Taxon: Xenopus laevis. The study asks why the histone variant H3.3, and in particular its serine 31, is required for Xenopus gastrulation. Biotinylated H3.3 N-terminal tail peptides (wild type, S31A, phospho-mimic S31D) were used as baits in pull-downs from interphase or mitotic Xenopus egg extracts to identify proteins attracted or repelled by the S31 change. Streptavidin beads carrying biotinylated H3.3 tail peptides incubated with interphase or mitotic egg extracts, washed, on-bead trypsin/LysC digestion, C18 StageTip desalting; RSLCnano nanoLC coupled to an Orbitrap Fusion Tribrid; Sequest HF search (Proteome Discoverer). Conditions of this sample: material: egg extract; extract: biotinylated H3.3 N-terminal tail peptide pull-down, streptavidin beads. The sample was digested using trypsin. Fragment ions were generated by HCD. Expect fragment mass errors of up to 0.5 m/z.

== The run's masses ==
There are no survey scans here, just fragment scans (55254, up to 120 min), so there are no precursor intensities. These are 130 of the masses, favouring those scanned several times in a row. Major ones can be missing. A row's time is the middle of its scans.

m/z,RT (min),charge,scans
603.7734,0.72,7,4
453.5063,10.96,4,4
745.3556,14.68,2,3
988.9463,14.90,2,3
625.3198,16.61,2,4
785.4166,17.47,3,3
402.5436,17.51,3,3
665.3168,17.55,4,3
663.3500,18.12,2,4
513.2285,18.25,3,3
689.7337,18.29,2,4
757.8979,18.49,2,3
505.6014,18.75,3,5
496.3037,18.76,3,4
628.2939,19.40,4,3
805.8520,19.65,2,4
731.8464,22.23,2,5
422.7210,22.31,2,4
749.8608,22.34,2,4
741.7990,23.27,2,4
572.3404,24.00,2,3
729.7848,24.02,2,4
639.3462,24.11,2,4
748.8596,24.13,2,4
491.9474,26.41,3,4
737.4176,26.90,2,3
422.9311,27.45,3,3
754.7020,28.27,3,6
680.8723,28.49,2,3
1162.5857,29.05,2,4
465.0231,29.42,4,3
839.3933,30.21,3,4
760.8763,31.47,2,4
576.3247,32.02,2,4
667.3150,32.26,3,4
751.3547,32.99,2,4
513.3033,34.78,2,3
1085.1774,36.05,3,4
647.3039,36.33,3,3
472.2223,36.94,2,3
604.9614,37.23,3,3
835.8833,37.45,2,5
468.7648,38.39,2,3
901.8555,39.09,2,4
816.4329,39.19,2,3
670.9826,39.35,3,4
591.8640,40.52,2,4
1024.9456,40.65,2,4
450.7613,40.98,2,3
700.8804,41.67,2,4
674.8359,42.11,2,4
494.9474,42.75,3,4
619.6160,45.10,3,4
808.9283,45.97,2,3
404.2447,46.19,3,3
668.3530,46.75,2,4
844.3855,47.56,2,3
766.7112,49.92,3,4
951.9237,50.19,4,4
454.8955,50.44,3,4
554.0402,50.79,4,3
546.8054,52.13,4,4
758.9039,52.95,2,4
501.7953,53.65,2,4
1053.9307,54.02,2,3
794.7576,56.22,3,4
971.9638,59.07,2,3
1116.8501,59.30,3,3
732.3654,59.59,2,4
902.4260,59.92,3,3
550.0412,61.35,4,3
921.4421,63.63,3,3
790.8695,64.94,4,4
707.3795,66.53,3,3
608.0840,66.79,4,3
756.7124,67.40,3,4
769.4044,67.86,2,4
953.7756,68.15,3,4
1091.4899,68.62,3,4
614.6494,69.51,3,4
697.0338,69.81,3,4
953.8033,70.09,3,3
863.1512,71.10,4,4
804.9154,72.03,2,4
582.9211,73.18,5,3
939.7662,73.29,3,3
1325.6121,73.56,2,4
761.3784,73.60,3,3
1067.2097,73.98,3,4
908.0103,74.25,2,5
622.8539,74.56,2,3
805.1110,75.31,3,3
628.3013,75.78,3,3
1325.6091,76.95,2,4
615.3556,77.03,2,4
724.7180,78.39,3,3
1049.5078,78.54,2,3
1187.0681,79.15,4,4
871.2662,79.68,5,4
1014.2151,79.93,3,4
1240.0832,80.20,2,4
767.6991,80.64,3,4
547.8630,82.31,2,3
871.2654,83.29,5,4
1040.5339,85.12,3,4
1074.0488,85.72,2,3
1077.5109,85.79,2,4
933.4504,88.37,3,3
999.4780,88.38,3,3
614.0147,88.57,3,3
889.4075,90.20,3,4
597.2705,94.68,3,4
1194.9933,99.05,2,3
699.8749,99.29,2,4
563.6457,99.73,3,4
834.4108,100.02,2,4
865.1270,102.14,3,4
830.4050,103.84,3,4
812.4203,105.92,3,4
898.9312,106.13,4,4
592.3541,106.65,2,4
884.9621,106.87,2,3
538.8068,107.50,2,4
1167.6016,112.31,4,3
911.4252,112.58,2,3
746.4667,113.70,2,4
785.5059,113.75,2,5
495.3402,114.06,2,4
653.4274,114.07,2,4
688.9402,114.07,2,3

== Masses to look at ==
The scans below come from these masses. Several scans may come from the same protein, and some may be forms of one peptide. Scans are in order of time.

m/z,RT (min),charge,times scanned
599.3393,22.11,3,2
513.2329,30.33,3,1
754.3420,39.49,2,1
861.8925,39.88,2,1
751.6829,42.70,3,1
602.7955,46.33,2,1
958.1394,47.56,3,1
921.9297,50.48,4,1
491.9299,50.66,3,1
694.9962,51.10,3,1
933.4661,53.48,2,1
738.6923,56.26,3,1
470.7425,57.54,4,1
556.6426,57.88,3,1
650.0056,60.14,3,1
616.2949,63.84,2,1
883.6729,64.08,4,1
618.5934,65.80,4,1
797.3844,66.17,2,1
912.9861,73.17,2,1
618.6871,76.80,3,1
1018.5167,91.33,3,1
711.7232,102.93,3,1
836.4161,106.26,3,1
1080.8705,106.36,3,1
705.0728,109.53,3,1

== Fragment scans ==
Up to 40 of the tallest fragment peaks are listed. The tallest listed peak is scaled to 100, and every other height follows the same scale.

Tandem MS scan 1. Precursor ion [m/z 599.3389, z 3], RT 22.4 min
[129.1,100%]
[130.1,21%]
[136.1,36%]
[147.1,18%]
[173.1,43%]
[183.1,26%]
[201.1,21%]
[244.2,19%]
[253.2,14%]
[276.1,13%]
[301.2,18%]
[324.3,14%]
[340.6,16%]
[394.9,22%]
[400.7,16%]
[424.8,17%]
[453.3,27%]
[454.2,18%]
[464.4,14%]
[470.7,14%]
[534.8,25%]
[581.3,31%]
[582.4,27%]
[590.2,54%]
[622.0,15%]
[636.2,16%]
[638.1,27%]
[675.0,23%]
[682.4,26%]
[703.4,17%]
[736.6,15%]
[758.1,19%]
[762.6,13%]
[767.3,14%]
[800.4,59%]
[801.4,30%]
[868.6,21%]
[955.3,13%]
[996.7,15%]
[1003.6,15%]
Fragment ions: y5 = 590.2; y6 +I = 703.4; y7 +P = 800.4; y7(2+) = 400.7; b6 = 682.4; a1 = 129.1; y7+i = 801.4
Match: RTPVIDADKPISSQLR
Est. probability: 0.90

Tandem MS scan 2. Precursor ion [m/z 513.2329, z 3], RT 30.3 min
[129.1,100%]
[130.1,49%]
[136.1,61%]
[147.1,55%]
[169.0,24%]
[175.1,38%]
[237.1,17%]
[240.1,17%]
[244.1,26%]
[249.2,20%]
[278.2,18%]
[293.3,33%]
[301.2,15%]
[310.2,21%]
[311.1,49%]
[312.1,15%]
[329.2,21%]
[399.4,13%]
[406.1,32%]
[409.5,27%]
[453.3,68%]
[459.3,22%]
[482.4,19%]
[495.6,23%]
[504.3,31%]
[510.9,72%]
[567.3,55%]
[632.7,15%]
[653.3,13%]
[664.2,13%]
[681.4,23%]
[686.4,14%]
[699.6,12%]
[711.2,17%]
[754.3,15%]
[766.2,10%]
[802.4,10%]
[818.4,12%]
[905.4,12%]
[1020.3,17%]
Fragment ions: y1 +K = 147.1; y2 +Y = 310.2; y5 +EEL = 681.4; y6 +H = 818.4; y6(2+) = 409.5; y7 +S = 905.4; y7(2+) = 453.3; y8 +D = 1020.3; y8(2+) = 510.9; y9(2+) +L = 567.3; y10(2+) +M = 632.7; y1-H2O = 129.1; y5-NH3 = 664.2; b2-H2O = 169.0; imm. Y = 136.1
Match: EGSMLDSHEELYK
Est. probability: 0.99

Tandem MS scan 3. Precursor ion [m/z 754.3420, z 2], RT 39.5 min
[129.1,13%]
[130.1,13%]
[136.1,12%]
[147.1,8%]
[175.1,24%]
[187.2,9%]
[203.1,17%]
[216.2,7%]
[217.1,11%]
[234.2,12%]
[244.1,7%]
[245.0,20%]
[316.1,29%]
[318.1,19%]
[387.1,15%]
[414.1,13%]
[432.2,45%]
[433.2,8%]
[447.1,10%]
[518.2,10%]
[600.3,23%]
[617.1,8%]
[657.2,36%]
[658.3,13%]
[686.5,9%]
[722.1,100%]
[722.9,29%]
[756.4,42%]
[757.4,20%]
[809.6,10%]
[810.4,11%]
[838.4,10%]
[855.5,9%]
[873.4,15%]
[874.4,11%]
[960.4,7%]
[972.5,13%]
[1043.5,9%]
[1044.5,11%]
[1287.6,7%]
Fragment ions: no ion series assigned
Match: none found

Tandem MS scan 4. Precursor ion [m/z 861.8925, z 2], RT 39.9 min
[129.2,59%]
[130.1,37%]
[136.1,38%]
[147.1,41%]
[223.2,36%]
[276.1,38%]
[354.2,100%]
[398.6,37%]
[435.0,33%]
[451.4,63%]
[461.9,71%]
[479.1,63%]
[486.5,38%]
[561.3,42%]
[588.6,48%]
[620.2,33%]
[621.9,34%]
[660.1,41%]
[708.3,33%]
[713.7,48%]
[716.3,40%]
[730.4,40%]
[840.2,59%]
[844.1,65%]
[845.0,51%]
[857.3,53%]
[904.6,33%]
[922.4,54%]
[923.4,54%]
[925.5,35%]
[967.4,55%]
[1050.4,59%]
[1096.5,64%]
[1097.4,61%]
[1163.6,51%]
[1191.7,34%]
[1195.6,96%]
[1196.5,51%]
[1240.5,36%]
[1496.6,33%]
Fragment ions: y2 +TR = 276.1; y6 = 708.3; y8 +MQ = 967.4; y9 +E = 1096.5; y10 +V = 1195.6; y10+i = 1196.5
Match: INGGSVVEMQGDEMTR
Est. probability: 0.90

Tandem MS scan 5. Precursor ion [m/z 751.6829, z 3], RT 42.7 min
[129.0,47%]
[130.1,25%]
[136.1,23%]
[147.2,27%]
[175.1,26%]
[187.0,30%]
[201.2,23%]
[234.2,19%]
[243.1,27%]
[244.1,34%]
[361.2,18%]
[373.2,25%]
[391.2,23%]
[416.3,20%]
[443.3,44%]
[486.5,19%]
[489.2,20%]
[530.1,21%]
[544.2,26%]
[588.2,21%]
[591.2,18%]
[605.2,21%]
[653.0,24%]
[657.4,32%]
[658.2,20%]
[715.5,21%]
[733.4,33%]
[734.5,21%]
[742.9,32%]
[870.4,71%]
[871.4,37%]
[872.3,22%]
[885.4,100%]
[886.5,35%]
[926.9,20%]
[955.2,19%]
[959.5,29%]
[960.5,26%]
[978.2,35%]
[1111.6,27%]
Fragment ions: y1 +R = 175.1; y3 +IQ = 416.3; y4 +Q = 544.2; y5 +L = 657.4; y7 +PM = 885.4; y7(2+) = 443.3; y9(2+) +SS = 530.1; b5 = 591.2; b8 +EEE = 978.2; b13(2+) = 733.4; y7+i = 886.5
Match: KFAEDEEEESSSPMLQIQR
Est. probability: 0.99

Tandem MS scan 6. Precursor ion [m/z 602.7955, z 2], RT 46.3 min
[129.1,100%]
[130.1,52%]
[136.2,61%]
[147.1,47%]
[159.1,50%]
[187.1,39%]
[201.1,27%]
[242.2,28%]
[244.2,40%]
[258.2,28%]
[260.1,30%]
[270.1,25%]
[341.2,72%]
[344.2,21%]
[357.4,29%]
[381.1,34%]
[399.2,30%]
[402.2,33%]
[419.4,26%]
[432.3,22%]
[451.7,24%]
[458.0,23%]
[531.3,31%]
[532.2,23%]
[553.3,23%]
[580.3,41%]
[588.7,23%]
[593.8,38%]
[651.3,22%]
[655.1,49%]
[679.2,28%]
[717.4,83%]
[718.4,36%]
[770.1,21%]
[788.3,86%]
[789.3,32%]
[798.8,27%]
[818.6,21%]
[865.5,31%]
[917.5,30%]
Fragment ions: y1 +K = 147.1; y4 +AAL = 402.2; y5 +E = 531.3; y6 +W = 717.4; y7 +A = 788.3; y8 +E = 917.5; b2 +EG = 187.1; y1-H2O = 129.1; y2-H2O = 242.2; b3-H2O = 270.1; b4-H2O = 399.2; a3 or y2 = 260.1; precursor-H2O(2+) = 593.8; imm. W = 159.1; y6+i = 718.4; y7+i = 789.3
Match: EGTEAWEAALK
Est. probability: 0.99

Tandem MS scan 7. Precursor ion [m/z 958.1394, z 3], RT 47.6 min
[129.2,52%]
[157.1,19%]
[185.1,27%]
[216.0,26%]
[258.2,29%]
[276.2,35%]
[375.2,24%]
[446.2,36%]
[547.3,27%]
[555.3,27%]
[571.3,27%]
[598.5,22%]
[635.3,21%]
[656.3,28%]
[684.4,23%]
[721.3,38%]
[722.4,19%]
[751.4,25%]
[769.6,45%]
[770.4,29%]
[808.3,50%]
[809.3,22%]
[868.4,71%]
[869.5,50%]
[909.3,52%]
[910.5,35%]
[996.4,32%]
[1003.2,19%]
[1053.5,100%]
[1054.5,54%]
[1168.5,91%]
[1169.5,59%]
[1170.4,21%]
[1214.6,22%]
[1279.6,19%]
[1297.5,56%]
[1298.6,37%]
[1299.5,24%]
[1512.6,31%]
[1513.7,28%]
Fragment ions: y2 +EK = 276.2; y5 +NEH = 656.3; y6 +L = 769.6; y7 +V = 868.4; y10 +RGS = 1168.5; b2 +AL = 185.1; b19(2+) = 1003.2; y1-H2O = 129.2; y2-H2O = 258.2; y6-H2O = 751.4; a2 = 157.1; y23-NH3(2+) or y23-H2O(2+) = 1279.6; y6+i = 770.4; y7+i = 869.5; y10+i = 1169.5
Match: ALLQDYELGNRCSPGSRGSVLNEHEK
Est. probability: 0.90

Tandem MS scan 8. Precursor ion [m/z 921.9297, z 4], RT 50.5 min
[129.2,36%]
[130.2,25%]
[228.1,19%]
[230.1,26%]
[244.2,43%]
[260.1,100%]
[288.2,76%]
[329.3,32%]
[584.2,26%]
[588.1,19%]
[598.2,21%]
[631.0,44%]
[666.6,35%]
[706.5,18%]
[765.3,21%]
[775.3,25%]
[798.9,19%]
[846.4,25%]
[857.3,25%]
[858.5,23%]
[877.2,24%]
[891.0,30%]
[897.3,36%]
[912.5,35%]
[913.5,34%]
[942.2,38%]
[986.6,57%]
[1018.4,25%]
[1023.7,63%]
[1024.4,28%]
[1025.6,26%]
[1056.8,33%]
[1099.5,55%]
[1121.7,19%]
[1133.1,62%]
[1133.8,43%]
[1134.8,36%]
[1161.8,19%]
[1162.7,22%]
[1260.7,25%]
Fragment ions: y2 +PK = 244.2; y6 = 584.2; y12 = 1260.7; y13(2+) +A = 666.6; y17(2+) = 897.3; y22(2+) = 1161.8; y27(3+) = 942.2; y29(3+) +LM = 1023.7; y30(3+) +V = 1056.8; y31(3+) +Q = 1099.5; y32(3+) +T = 1133.1; b2 +TW = 288.2; y1-H2O = 129.2; y10-NH3 = 1018.4; b5-H2O = 598.2; a2 = 260.1
Match: TWTQVLMGQSDDKADVDMDTDAPQVSHKPGGEPK picked at isotope +1
Est. probability: 0.90

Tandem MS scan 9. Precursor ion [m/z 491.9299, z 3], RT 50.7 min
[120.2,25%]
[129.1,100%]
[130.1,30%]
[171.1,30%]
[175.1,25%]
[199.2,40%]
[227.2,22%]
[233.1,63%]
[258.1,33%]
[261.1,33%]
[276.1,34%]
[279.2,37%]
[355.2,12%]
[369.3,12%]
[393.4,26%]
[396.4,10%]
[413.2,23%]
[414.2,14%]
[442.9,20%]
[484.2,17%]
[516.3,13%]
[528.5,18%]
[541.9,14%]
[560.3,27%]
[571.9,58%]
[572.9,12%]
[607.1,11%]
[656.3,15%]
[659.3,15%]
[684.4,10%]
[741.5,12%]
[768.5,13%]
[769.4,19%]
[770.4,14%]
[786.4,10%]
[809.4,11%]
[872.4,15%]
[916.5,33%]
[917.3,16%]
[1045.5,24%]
Fragment ions: y2 +EK = 276.1; y3 +H = 413.2; y4 +F = 560.3; y5 +V = 659.3; y8 +GSL = 916.5; y9 +E = 1045.5; y10(2+) +P = 571.9; b2 +LF = 261.1; y1-H2O = 129.1; a2 = 233.1; y6(3+) or y2-H2O = 258.1; imm. F = 120.2; y8+i = 917.3
Match: LFAPEGSLVFHEK
Est. probability: 0.99

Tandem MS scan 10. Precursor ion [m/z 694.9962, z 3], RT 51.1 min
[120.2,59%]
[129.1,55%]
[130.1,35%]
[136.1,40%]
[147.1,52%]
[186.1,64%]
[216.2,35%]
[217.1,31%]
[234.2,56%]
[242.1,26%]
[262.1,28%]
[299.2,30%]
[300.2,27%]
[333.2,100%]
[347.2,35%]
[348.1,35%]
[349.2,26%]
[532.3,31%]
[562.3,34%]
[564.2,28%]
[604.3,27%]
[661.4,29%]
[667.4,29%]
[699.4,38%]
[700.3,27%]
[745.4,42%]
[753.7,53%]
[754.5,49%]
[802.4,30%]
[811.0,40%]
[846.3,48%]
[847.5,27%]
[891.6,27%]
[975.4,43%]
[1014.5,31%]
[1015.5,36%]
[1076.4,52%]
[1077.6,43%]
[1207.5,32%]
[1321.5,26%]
Fragment ions: y1 +K = 147.1; y2 +S = 234.2; y3 +I = 347.2; y5 +SQ = 562.3; y6 +H = 699.4; y7 +F = 846.3; y8 +E = 975.4; y9 +T = 1076.4; y10 +M = 1207.5; y10(2+) = 604.3; y11 +N = 1321.5; y11(2+) = 661.4; y13(2+) +GQ = 753.7; b3 +FGQ = 333.2; y1-H2O = 129.1; imm. F = 120.2; y7+i = 847.5; y9+i = 1077.6
Match: FGQMLGQNMTEFHSQISK
Est. probability: 0.99

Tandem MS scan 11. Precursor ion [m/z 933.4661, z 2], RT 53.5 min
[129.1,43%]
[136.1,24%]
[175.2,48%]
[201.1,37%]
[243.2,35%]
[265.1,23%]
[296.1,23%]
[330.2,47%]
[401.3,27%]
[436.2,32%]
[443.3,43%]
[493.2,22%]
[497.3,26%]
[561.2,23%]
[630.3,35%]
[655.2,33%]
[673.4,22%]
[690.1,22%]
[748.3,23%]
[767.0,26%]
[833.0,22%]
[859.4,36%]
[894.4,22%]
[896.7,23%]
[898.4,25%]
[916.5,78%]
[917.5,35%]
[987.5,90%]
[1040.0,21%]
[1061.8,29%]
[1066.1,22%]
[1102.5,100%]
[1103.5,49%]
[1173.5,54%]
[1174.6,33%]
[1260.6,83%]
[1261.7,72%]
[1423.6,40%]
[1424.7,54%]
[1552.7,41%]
Fragment ions: y1 +R = 175.2; y6 = 630.3; y9 +GAT = 859.4; y10 +G = 916.5; y11 +A = 987.5; y12 +D = 1102.5; y13 +A = 1173.5; y14 +S = 1260.6; y15 +Y = 1423.6; y16 +E = 1552.7; b2 +IS = 201.1; b4 +IE = 443.3; y10-H2O = 898.4; b3-H2O = 296.1; imm. Y = 136.1; y10+i = 917.5; y12+i = 1103.5; y13+i = 1174.6; y14+i = 1261.7
Match: ISIEYSADAGGATGEAVVR
Est. probability: 0.99

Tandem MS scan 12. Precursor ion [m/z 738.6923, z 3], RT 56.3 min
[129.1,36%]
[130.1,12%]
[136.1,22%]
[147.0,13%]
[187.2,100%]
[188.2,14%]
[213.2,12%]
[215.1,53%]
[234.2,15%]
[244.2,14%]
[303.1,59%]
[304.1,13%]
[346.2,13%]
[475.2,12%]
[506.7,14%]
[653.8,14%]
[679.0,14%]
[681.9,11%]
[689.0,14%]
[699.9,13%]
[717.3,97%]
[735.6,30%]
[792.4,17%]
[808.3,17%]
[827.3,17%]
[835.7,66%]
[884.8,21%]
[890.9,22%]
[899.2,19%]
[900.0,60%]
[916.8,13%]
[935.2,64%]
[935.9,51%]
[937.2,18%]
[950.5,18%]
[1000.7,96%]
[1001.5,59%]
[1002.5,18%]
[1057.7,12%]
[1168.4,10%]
Fragment ions: y2 +QR = 303.1; y6 = 808.3; y11(2+) = 653.8; y12(2+) +Y = 735.6; y14(2+) +SI = 835.7; y16(2+) +AQ = 935.2; y17(2+) +M = 1000.7; b2 +TL = 215.1; b3 +M = 346.2; a2 = 187.2; b16(2+) or y15(2+) = 899.2; imm. Y = 136.1
Match: TLMAQSIYGGRIDNEFDQR
Est. probability: 0.90

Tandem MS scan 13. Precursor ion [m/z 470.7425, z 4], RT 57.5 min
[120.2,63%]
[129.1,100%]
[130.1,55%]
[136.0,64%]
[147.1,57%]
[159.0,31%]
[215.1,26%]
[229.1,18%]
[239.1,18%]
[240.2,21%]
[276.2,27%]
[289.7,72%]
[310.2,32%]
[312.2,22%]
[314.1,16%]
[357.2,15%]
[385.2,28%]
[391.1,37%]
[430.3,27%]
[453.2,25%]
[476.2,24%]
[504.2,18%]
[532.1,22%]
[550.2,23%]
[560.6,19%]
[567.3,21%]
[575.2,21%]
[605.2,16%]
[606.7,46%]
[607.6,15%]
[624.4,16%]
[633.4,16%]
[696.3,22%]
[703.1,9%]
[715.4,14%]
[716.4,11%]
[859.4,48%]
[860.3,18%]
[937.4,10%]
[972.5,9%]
Fragment ions: y1 +K = 147.1; y2 +Y = 310.2; y4 +KE = 567.3; y5 +E = 696.3; y6 +Y = 859.4; y6(2+) = 430.3; y7 +I = 972.5; b2 +FK = 276.2; b3 +D = 391.1; b4 +I = 504.2; y1-H2O = 129.1; y4-NH3 = 550.2; a4 = 476.2; imm. F = 120.2; imm. Y = 136.0; y6+i = 860.3
Match: FKDIFQEIYEKEYK
Est. probability: 0.99

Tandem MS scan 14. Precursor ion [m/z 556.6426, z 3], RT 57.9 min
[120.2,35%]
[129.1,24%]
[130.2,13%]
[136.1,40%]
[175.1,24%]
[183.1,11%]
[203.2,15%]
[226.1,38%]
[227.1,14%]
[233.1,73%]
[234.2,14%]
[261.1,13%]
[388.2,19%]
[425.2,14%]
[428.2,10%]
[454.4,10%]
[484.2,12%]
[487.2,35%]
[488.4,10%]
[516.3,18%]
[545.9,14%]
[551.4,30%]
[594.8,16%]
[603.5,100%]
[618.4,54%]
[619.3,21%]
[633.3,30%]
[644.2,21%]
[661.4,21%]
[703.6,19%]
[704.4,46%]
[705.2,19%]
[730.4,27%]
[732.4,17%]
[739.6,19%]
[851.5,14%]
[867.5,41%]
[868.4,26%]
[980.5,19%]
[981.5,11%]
Fragment ions: y1 +R = 175.1; y4 +LVE = 516.3; y6 +TI = 730.4; y7 +H = 867.5; y8 +I = 980.5; y10(2+) +PQ = 603.5; y12(2+) +SD = 704.4; b2 +FL = 261.1; b11(2+) = 633.3; y7-H2O(2+) = 425.2; y9-H2O(2+) = 545.9; a2 = 233.1; imm. F = 120.2; y7+i = 868.4; y8+i = 981.5
Match: FLSDPQIHTILVER
Est. probability: 0.99

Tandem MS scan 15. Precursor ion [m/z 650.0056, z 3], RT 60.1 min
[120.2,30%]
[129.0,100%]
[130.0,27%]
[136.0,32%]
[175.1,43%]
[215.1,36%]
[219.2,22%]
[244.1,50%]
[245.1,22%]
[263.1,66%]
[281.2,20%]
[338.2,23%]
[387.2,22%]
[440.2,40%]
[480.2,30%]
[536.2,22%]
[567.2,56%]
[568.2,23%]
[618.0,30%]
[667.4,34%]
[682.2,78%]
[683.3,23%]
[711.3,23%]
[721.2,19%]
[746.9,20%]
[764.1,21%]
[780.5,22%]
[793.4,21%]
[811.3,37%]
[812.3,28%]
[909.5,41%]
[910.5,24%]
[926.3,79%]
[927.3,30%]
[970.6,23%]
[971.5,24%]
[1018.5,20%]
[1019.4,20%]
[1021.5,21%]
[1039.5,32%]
Fragment ions: y1 +R = 175.1; y4 +GTF = 480.2; y5 +S = 567.2; y6 +D = 682.2; y7 +E = 811.3; y8 +D = 926.3; y9 +L = 1039.5; b7 = 667.4; b8 +I = 780.5; b9 +E = 909.5; y7-H2O = 793.4; y5+i = 568.2; y6+i = 683.3; y8+i = 927.3
Match: KVPGITAIELDEDSGTFR
Est. probability: 0.99

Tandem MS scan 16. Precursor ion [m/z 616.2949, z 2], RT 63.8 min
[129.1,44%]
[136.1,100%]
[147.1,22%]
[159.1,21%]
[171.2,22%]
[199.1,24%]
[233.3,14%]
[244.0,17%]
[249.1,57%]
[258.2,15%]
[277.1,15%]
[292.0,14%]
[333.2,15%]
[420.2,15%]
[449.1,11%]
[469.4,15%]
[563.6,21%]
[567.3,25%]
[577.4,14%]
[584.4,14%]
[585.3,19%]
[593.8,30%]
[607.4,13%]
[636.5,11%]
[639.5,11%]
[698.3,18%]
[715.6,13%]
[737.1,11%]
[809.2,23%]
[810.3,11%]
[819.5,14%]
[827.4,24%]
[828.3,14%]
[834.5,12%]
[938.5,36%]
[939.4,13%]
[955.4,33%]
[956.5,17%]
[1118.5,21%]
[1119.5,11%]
Fragment ions: y1 +K = 147.1; y2 +W = 333.2; y3 +S = 420.2; y4 +F = 567.3; y5 +M = 698.3; y6 +E = 827.4; y7 +Q = 955.4; y8 +Y = 1118.5; b2 +LY = 277.1; y1-H2O = 129.1; y7-NH3 = 938.5; y7-H2O(2+) = 469.4; a2 = 249.1; precursor-H2O(2+) = 607.4; imm. Y = 136.1; imm. W = 159.1; y6+i = 828.3; y7-NH3+i = 939.4; y7+i = 956.5; y8+i = 1119.5
Match: LYQEMFSWK
Est. probability: 0.99

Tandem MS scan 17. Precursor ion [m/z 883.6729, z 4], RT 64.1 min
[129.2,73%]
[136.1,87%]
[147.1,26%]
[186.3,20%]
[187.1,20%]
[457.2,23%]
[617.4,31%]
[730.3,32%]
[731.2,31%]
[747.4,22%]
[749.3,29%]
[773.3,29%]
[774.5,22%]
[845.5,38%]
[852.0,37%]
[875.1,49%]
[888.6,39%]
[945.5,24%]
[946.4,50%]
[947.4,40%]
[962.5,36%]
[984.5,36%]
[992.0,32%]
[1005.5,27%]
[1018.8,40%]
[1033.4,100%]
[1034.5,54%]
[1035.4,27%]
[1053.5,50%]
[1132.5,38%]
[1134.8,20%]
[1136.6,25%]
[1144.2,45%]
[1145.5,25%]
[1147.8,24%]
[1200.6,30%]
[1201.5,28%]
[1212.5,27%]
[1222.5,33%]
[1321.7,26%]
Fragment ions: y1 +K = 147.1; y5 = 617.4; y6 +I = 730.3; y7 +D = 845.5; y8 +T = 946.4; y9 +S = 1033.4; y10 +V = 1132.5; y13(2+) +SYN = 749.3; y19(2+) = 1136.6; y26(3+) = 992.0; b7 = 773.3; b9 +GD = 945.5; b16(2+) = 888.6; b18(2+) +FI = 1018.8; b21(2+) +SYN = 1200.6; b20-H2O(2+) or b20-NH3(2+) = 1134.8; imm. Y = 136.1; y9+i = 1034.5
Match: STLKEDVGDEGEEEKEFISYNVSTDIHYGLK
Est. probability: 0.99

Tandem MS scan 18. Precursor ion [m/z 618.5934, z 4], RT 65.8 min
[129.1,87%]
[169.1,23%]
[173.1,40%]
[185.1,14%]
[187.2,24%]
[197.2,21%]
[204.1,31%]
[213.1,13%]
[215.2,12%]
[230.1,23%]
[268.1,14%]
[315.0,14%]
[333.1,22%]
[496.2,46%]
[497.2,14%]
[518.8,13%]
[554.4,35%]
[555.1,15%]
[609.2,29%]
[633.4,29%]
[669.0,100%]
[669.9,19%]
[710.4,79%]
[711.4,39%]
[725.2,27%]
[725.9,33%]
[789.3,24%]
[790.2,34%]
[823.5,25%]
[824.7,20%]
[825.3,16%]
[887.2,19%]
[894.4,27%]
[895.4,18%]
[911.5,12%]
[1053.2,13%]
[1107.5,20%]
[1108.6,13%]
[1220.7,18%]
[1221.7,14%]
Fragment ions: y2 +GK = 204.1; y3 +E = 333.1; y4 +Y = 496.2; y5 +I = 609.2; y6 +T = 710.4; y7 +L = 823.5; y8 +A = 894.4; b2 +TK = 230.1; b6 = 554.4; b12(2+) = 633.4; b13(2+) +A = 669.0; b14(2+) +L = 725.9; b15(2+) +Q = 789.3; b16(2+) +A = 825.3; y1-H2O = 129.1; y2-NH3 = 187.2; b2-NH3 = 213.1; y4+i = 497.2; y6+i = 711.4; y8+i = 895.4
Match: TKPVAGSLRPEEALQALTIYEGK
Est. probability: 0.99

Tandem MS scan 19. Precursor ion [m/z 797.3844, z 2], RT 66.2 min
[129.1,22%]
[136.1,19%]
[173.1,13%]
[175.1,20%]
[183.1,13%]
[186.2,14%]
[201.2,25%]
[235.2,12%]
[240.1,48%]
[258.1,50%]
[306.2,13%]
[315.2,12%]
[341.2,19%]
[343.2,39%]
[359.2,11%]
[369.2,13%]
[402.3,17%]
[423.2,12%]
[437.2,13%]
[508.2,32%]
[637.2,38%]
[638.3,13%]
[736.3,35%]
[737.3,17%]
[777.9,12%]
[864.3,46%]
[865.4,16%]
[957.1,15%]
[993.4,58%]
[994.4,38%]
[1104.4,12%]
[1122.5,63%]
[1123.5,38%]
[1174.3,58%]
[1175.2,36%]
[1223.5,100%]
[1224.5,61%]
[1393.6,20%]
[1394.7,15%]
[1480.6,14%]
Fragment ions: y1 +R = 175.1; y2 +M = 306.2; y3 +M = 437.2; y4 +A = 508.2; y5 +E = 637.2; y6 +V = 736.3; y7 +Q = 864.3; y8 +E = 993.4; y9 +E = 1122.5; y10 +T = 1223.5; y12 +GL = 1393.6; y13 +S = 1480.6; b2 +IS = 201.2; b3 +G = 258.1; y9-H2O = 1104.4; b2-H2O = 183.1; b3-H2O = 240.1; a2 = 173.1; a4 = 343.2; y5+i = 638.3; y6+i = 737.3; y7+i = 865.4; y8+i = 994.4; y9+i = 1123.5; y10+i = 1224.5; y12+i = 1394.7
Match: ISGLTEEQVEAMMR
Est. probability: 0.99

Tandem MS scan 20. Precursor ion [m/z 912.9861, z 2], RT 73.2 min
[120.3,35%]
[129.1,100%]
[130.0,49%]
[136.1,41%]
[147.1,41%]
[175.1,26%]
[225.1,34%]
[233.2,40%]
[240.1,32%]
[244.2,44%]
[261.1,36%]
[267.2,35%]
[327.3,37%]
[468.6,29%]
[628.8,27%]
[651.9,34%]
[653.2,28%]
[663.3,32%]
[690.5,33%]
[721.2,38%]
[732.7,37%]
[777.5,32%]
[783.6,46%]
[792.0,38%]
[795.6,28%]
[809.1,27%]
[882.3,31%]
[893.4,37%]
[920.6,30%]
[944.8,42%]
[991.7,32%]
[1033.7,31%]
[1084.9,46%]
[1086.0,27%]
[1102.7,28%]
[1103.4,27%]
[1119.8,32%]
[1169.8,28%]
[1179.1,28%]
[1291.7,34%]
Fragment ions: y1 +K = 147.1; y7 = 663.3; y10 +NTI = 991.7; y13(2+) +PYQ = 690.5; b2 +FL = 261.1; y1-H2O = 129.1; y11-NH3 = 1102.7; a2 = 233.2; imm. Y = 136.1
Match: FLQGPYQNTIGAAFVAK
Est. probability: 0.90

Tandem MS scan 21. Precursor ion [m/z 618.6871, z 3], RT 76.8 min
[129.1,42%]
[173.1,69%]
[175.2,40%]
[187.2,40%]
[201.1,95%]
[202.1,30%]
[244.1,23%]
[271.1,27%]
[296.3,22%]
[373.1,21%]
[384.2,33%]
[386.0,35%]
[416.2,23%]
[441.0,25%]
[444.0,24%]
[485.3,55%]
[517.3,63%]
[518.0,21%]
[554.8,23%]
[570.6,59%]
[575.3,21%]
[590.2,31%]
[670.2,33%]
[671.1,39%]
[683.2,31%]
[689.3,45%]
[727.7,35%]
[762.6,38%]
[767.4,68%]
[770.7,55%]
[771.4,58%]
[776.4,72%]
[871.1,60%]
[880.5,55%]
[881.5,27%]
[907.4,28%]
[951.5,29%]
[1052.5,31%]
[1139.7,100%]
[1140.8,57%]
Fragment ions: y1 +R = 175.2; y3 +QL = 416.2; y4 +T = 517.3; y6 +HI = 767.4; y7 +L = 880.5; y7(2+) = 441.0; y8 +A = 951.5; y9 +T = 1052.5; y10 +S = 1139.7; y10(2+) = 570.6; y12(2+) +SI = 670.2; y13(2+) +N = 727.7; y13(3+) = 485.3; y14(2+) +S = 771.4; y16(2+) +SL = 871.1; b2 +LS = 201.1; y2-NH3 = 271.1; y9-H2O(2+) = 518.0; b3-H2O = 296.3; a2 = 173.1; y16-H2O(3+) or y16-NH3(3+) = 575.3; y7+i = 881.5; y10+i = 1140.8
Match: LSLSNSISTALHITQLR
Est. probability: 0.99

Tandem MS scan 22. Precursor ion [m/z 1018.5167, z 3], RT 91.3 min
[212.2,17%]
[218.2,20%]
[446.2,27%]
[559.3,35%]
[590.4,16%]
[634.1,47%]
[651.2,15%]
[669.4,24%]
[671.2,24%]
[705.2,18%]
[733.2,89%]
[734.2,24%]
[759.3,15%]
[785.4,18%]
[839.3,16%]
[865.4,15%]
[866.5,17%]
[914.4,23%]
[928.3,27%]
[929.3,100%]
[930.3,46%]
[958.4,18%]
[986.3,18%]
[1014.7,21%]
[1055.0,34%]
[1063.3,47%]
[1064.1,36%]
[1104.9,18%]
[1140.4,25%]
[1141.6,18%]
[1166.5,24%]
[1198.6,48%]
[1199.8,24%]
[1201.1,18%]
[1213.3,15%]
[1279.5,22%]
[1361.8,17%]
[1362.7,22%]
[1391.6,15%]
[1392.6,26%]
Fragment ions: y9 = 1055.0; y12 +GIH = 1361.8; b5 = 446.2; b6 +I = 559.3; b14(2+) = 705.2; b23(2+) = 1198.6; b18-H2O(2+) = 866.5; y22(2+) or a12 = 1166.5
Match: GAGMEIYPGSKCTLIGNGIHHCRDGILIK
Est. probability: 0.55
Could also be: none of these (confidence 0.45)

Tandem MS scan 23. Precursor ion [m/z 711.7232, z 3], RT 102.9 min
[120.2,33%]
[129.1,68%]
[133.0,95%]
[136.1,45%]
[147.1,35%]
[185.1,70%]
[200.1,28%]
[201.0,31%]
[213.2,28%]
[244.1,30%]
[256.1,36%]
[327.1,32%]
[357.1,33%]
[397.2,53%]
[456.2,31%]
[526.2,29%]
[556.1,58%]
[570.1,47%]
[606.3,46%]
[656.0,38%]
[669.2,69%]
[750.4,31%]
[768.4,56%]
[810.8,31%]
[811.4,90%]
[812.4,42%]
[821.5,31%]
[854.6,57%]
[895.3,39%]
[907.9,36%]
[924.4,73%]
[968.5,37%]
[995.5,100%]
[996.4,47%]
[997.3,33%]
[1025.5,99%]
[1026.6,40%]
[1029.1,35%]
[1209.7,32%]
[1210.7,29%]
Fragment ions: y1 +K = 147.1; y3 +SY = 397.2; y4 +E = 526.2; y6 +VW = 811.4; y7 +L = 924.4; y8 +A = 995.5; b3 +KEV = 357.1; b7 = 768.4; b9 +AE = 968.5; b10 +G = 1025.5; b11(2+) +I = 570.1; b12 +A = 1209.7; b7-H2O = 750.4; b8-H2O = 821.5; imm. Y = 136.1; y6+i = 812.4; y8+i = 996.4; b10+i = 1026.6; b12+i = 1210.7
Match: KEVQALVAEGIALVWESYK
Est. probability: 0.99

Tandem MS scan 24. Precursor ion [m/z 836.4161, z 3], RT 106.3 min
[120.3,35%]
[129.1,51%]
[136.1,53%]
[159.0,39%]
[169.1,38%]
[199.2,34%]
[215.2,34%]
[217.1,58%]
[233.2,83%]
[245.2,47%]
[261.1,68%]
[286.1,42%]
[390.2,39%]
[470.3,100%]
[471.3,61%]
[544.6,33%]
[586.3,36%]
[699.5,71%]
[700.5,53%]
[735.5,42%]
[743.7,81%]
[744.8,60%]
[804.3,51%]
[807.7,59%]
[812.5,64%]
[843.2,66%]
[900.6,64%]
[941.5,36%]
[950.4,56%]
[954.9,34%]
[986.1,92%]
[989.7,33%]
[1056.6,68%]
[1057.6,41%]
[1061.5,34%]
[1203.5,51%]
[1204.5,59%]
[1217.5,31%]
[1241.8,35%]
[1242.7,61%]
Fragment ions: y3 +SQR = 390.2; y6 +WVE = 804.3; y8 +HD = 1056.6; y9 +F = 1203.5; y13(2+) = 807.7; y14(2+) +A = 843.2; y15(2+) +D = 900.6; y16(2+) +V = 950.4; b2 +LF = 261.1; a2 = 233.2; imm. F = 120.3; imm. Y = 136.1; imm. W = 159.0; y8+i = 1057.6
Match: LFNYAVDAPVTLFHDWVESQR
Est. probability: 0.90

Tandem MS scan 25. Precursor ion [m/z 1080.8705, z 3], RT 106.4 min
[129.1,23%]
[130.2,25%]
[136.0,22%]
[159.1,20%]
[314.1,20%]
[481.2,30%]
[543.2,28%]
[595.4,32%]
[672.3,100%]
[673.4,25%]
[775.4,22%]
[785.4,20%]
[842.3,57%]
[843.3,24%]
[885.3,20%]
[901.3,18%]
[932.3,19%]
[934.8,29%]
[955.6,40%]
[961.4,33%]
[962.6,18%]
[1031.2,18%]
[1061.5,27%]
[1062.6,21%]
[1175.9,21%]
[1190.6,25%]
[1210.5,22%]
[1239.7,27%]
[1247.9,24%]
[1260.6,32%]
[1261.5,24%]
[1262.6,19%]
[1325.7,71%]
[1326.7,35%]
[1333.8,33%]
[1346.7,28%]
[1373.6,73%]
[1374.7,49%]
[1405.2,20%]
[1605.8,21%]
Fragment ions: y6 = 672.3; y7 +L = 785.4; y8 +G = 842.3; y9 +L = 955.6; y12 +PSW = 1325.7; y17(2+) = 934.8; b6 = 775.4; b7 +W = 961.4; b7(2+) = 481.2; b9(2+) +VE = 595.4; b10 +A = 1260.6; b11 +L = 1373.6; b23(2+) = 1333.8; y11-H2O = 1210.5; a1 or y1-H2O = 129.1; imm. W = 159.1; y6+i = 673.4; y8+i = 843.3; b7+i = 962.6; b10+i = 1261.5; y12+i = 1326.7; b11+i = 1374.7
Match: RDEFVQWVEALPDTQTPSWLGLPNNAEK
Est. probability: 0.90

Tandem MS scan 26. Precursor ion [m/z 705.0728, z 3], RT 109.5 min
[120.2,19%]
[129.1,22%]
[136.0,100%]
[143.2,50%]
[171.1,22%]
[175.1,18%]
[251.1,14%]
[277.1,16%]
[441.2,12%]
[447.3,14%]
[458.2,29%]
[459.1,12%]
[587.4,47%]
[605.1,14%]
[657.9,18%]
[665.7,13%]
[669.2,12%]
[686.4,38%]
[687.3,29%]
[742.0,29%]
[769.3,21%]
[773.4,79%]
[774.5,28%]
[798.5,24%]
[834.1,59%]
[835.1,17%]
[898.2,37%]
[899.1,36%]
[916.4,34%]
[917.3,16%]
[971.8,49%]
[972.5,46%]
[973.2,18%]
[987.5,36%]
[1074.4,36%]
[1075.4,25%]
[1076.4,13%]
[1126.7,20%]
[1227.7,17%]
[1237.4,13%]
Fragment ions: y1 +R = 175.1; y4 +GLI = 458.2; y5 +E = 587.4; y6 +V = 686.4; y7 +S = 773.4; y9 +TL = 987.5; y13(2+) = 742.0; y14(2+) +L = 798.5; y15(2+) +A = 834.1; y16(2+) +E = 898.2; y17(2+) +F = 971.8; b2 +GI = 171.1; b4 +FE = 447.3; b10 = 1126.7; b11 +T = 1227.7; y4-NH3 = 441.2; a2 = 143.2; imm. F = 120.2; y4+i = 459.1; y7+i = 774.5
Match: GIFEALRPLETLSVEGLIR
Est. probability: 0.99

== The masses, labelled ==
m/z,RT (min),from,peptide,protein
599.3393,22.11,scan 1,RTPVIDADKPISSQLR,dync1h1.L
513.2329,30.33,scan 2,EGSMLDSHEELYK,dync1h1.L
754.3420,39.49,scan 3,unlabelled,-
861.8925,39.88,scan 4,INGGSVVEMQGDEMTR,idh1.L
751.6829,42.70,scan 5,KFAEDEEEESSSPMLQIQR,a variant or close relative of dync1h1.L
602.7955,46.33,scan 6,EGTEAWEAALK,dync1h1.L
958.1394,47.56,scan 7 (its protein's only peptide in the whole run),ALLQDYELGNRCSPGSRGSVLNEHEK,arhgef28.S (rests on one peptide)
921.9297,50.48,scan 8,TWTQVLMGQSDDKADVDMDTDAPQVSHKPGGEPK picked at isotope +1,dync1h1.L
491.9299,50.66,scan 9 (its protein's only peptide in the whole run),LFAPEGSLVFHEK,pitpnb.S (rests on one peptide)
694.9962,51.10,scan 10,FGQMLGQNMTEFHSQISK,dync1h1.L
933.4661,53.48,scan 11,ISIEYSADAGGATGEAVVR,grsf1.L
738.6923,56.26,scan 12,TLMAQSIYGGRIDNEFDQR,dync1h1.L
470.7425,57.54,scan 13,FKDIFQEIYEKEYK,idh1.L
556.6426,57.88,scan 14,FLSDPQIHTILVER,dync1h1.L
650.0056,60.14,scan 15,KVPGITAIELDEDSGTFR,fxr1-a (or a close relative)
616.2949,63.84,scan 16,LYQEMFSWK,dync1h1.L
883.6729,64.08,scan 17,STLKEDVGDEGEEEKEFISYNVSTDIHYGLK,a variant or close relative of dync1h1.L
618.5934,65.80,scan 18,TKPVAGSLRPEEALQALTIYEGK,dync1h1.L
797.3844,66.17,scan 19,ISGLTEEQVEAMMR,dync1h1.L
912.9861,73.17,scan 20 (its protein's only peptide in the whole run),FLQGPYQNTIGAAFVAK,rab24.L (rests on one peptide)
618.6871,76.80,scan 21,LSLSNSISTALHITQLR,dync1h1.L
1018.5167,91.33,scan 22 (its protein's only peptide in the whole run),GAGMEIYPGSKCTLIGNGIHHCRDGILIK (uncertain),"shcbp1-a (or a close relative), if the peptide is right (rests on one peptide)"
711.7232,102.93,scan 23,KEVQALVAEGIALVWESYK,a variant or close relative of dync1h1.L
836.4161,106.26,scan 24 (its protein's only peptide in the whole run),LFNYAVDAPVTLFHDWVESQR,NADH dehydrogenase [ubiquinone] 1 beta subcomplex subunit 10 (A0A1L8FUR4) (rests on one peptide)
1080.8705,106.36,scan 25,RDEFVQWVEALPDTQTPSWLGLPNNAEK,dync1h1.L
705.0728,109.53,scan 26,GIFEALRPLETLSVEGLIR,dync1h1.L

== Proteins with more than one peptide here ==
- Scans 1, 2, 5, 6, 8, 10, 12, 14, 16, 17, 18, 19, 21, 23, 25 and 26: 16 peptides of Cytoplasmic dynein 1 heavy chain 1 (dync1h1.L, A0A1L8F9X9) or of its close relatives.
- Scans 4 and 13: 2 peptides of Isocitrate dehydrogenase [NADP] (idh1.L, Q640H5). These scans cover residues 5-20 and 223-236 of its 415 residues.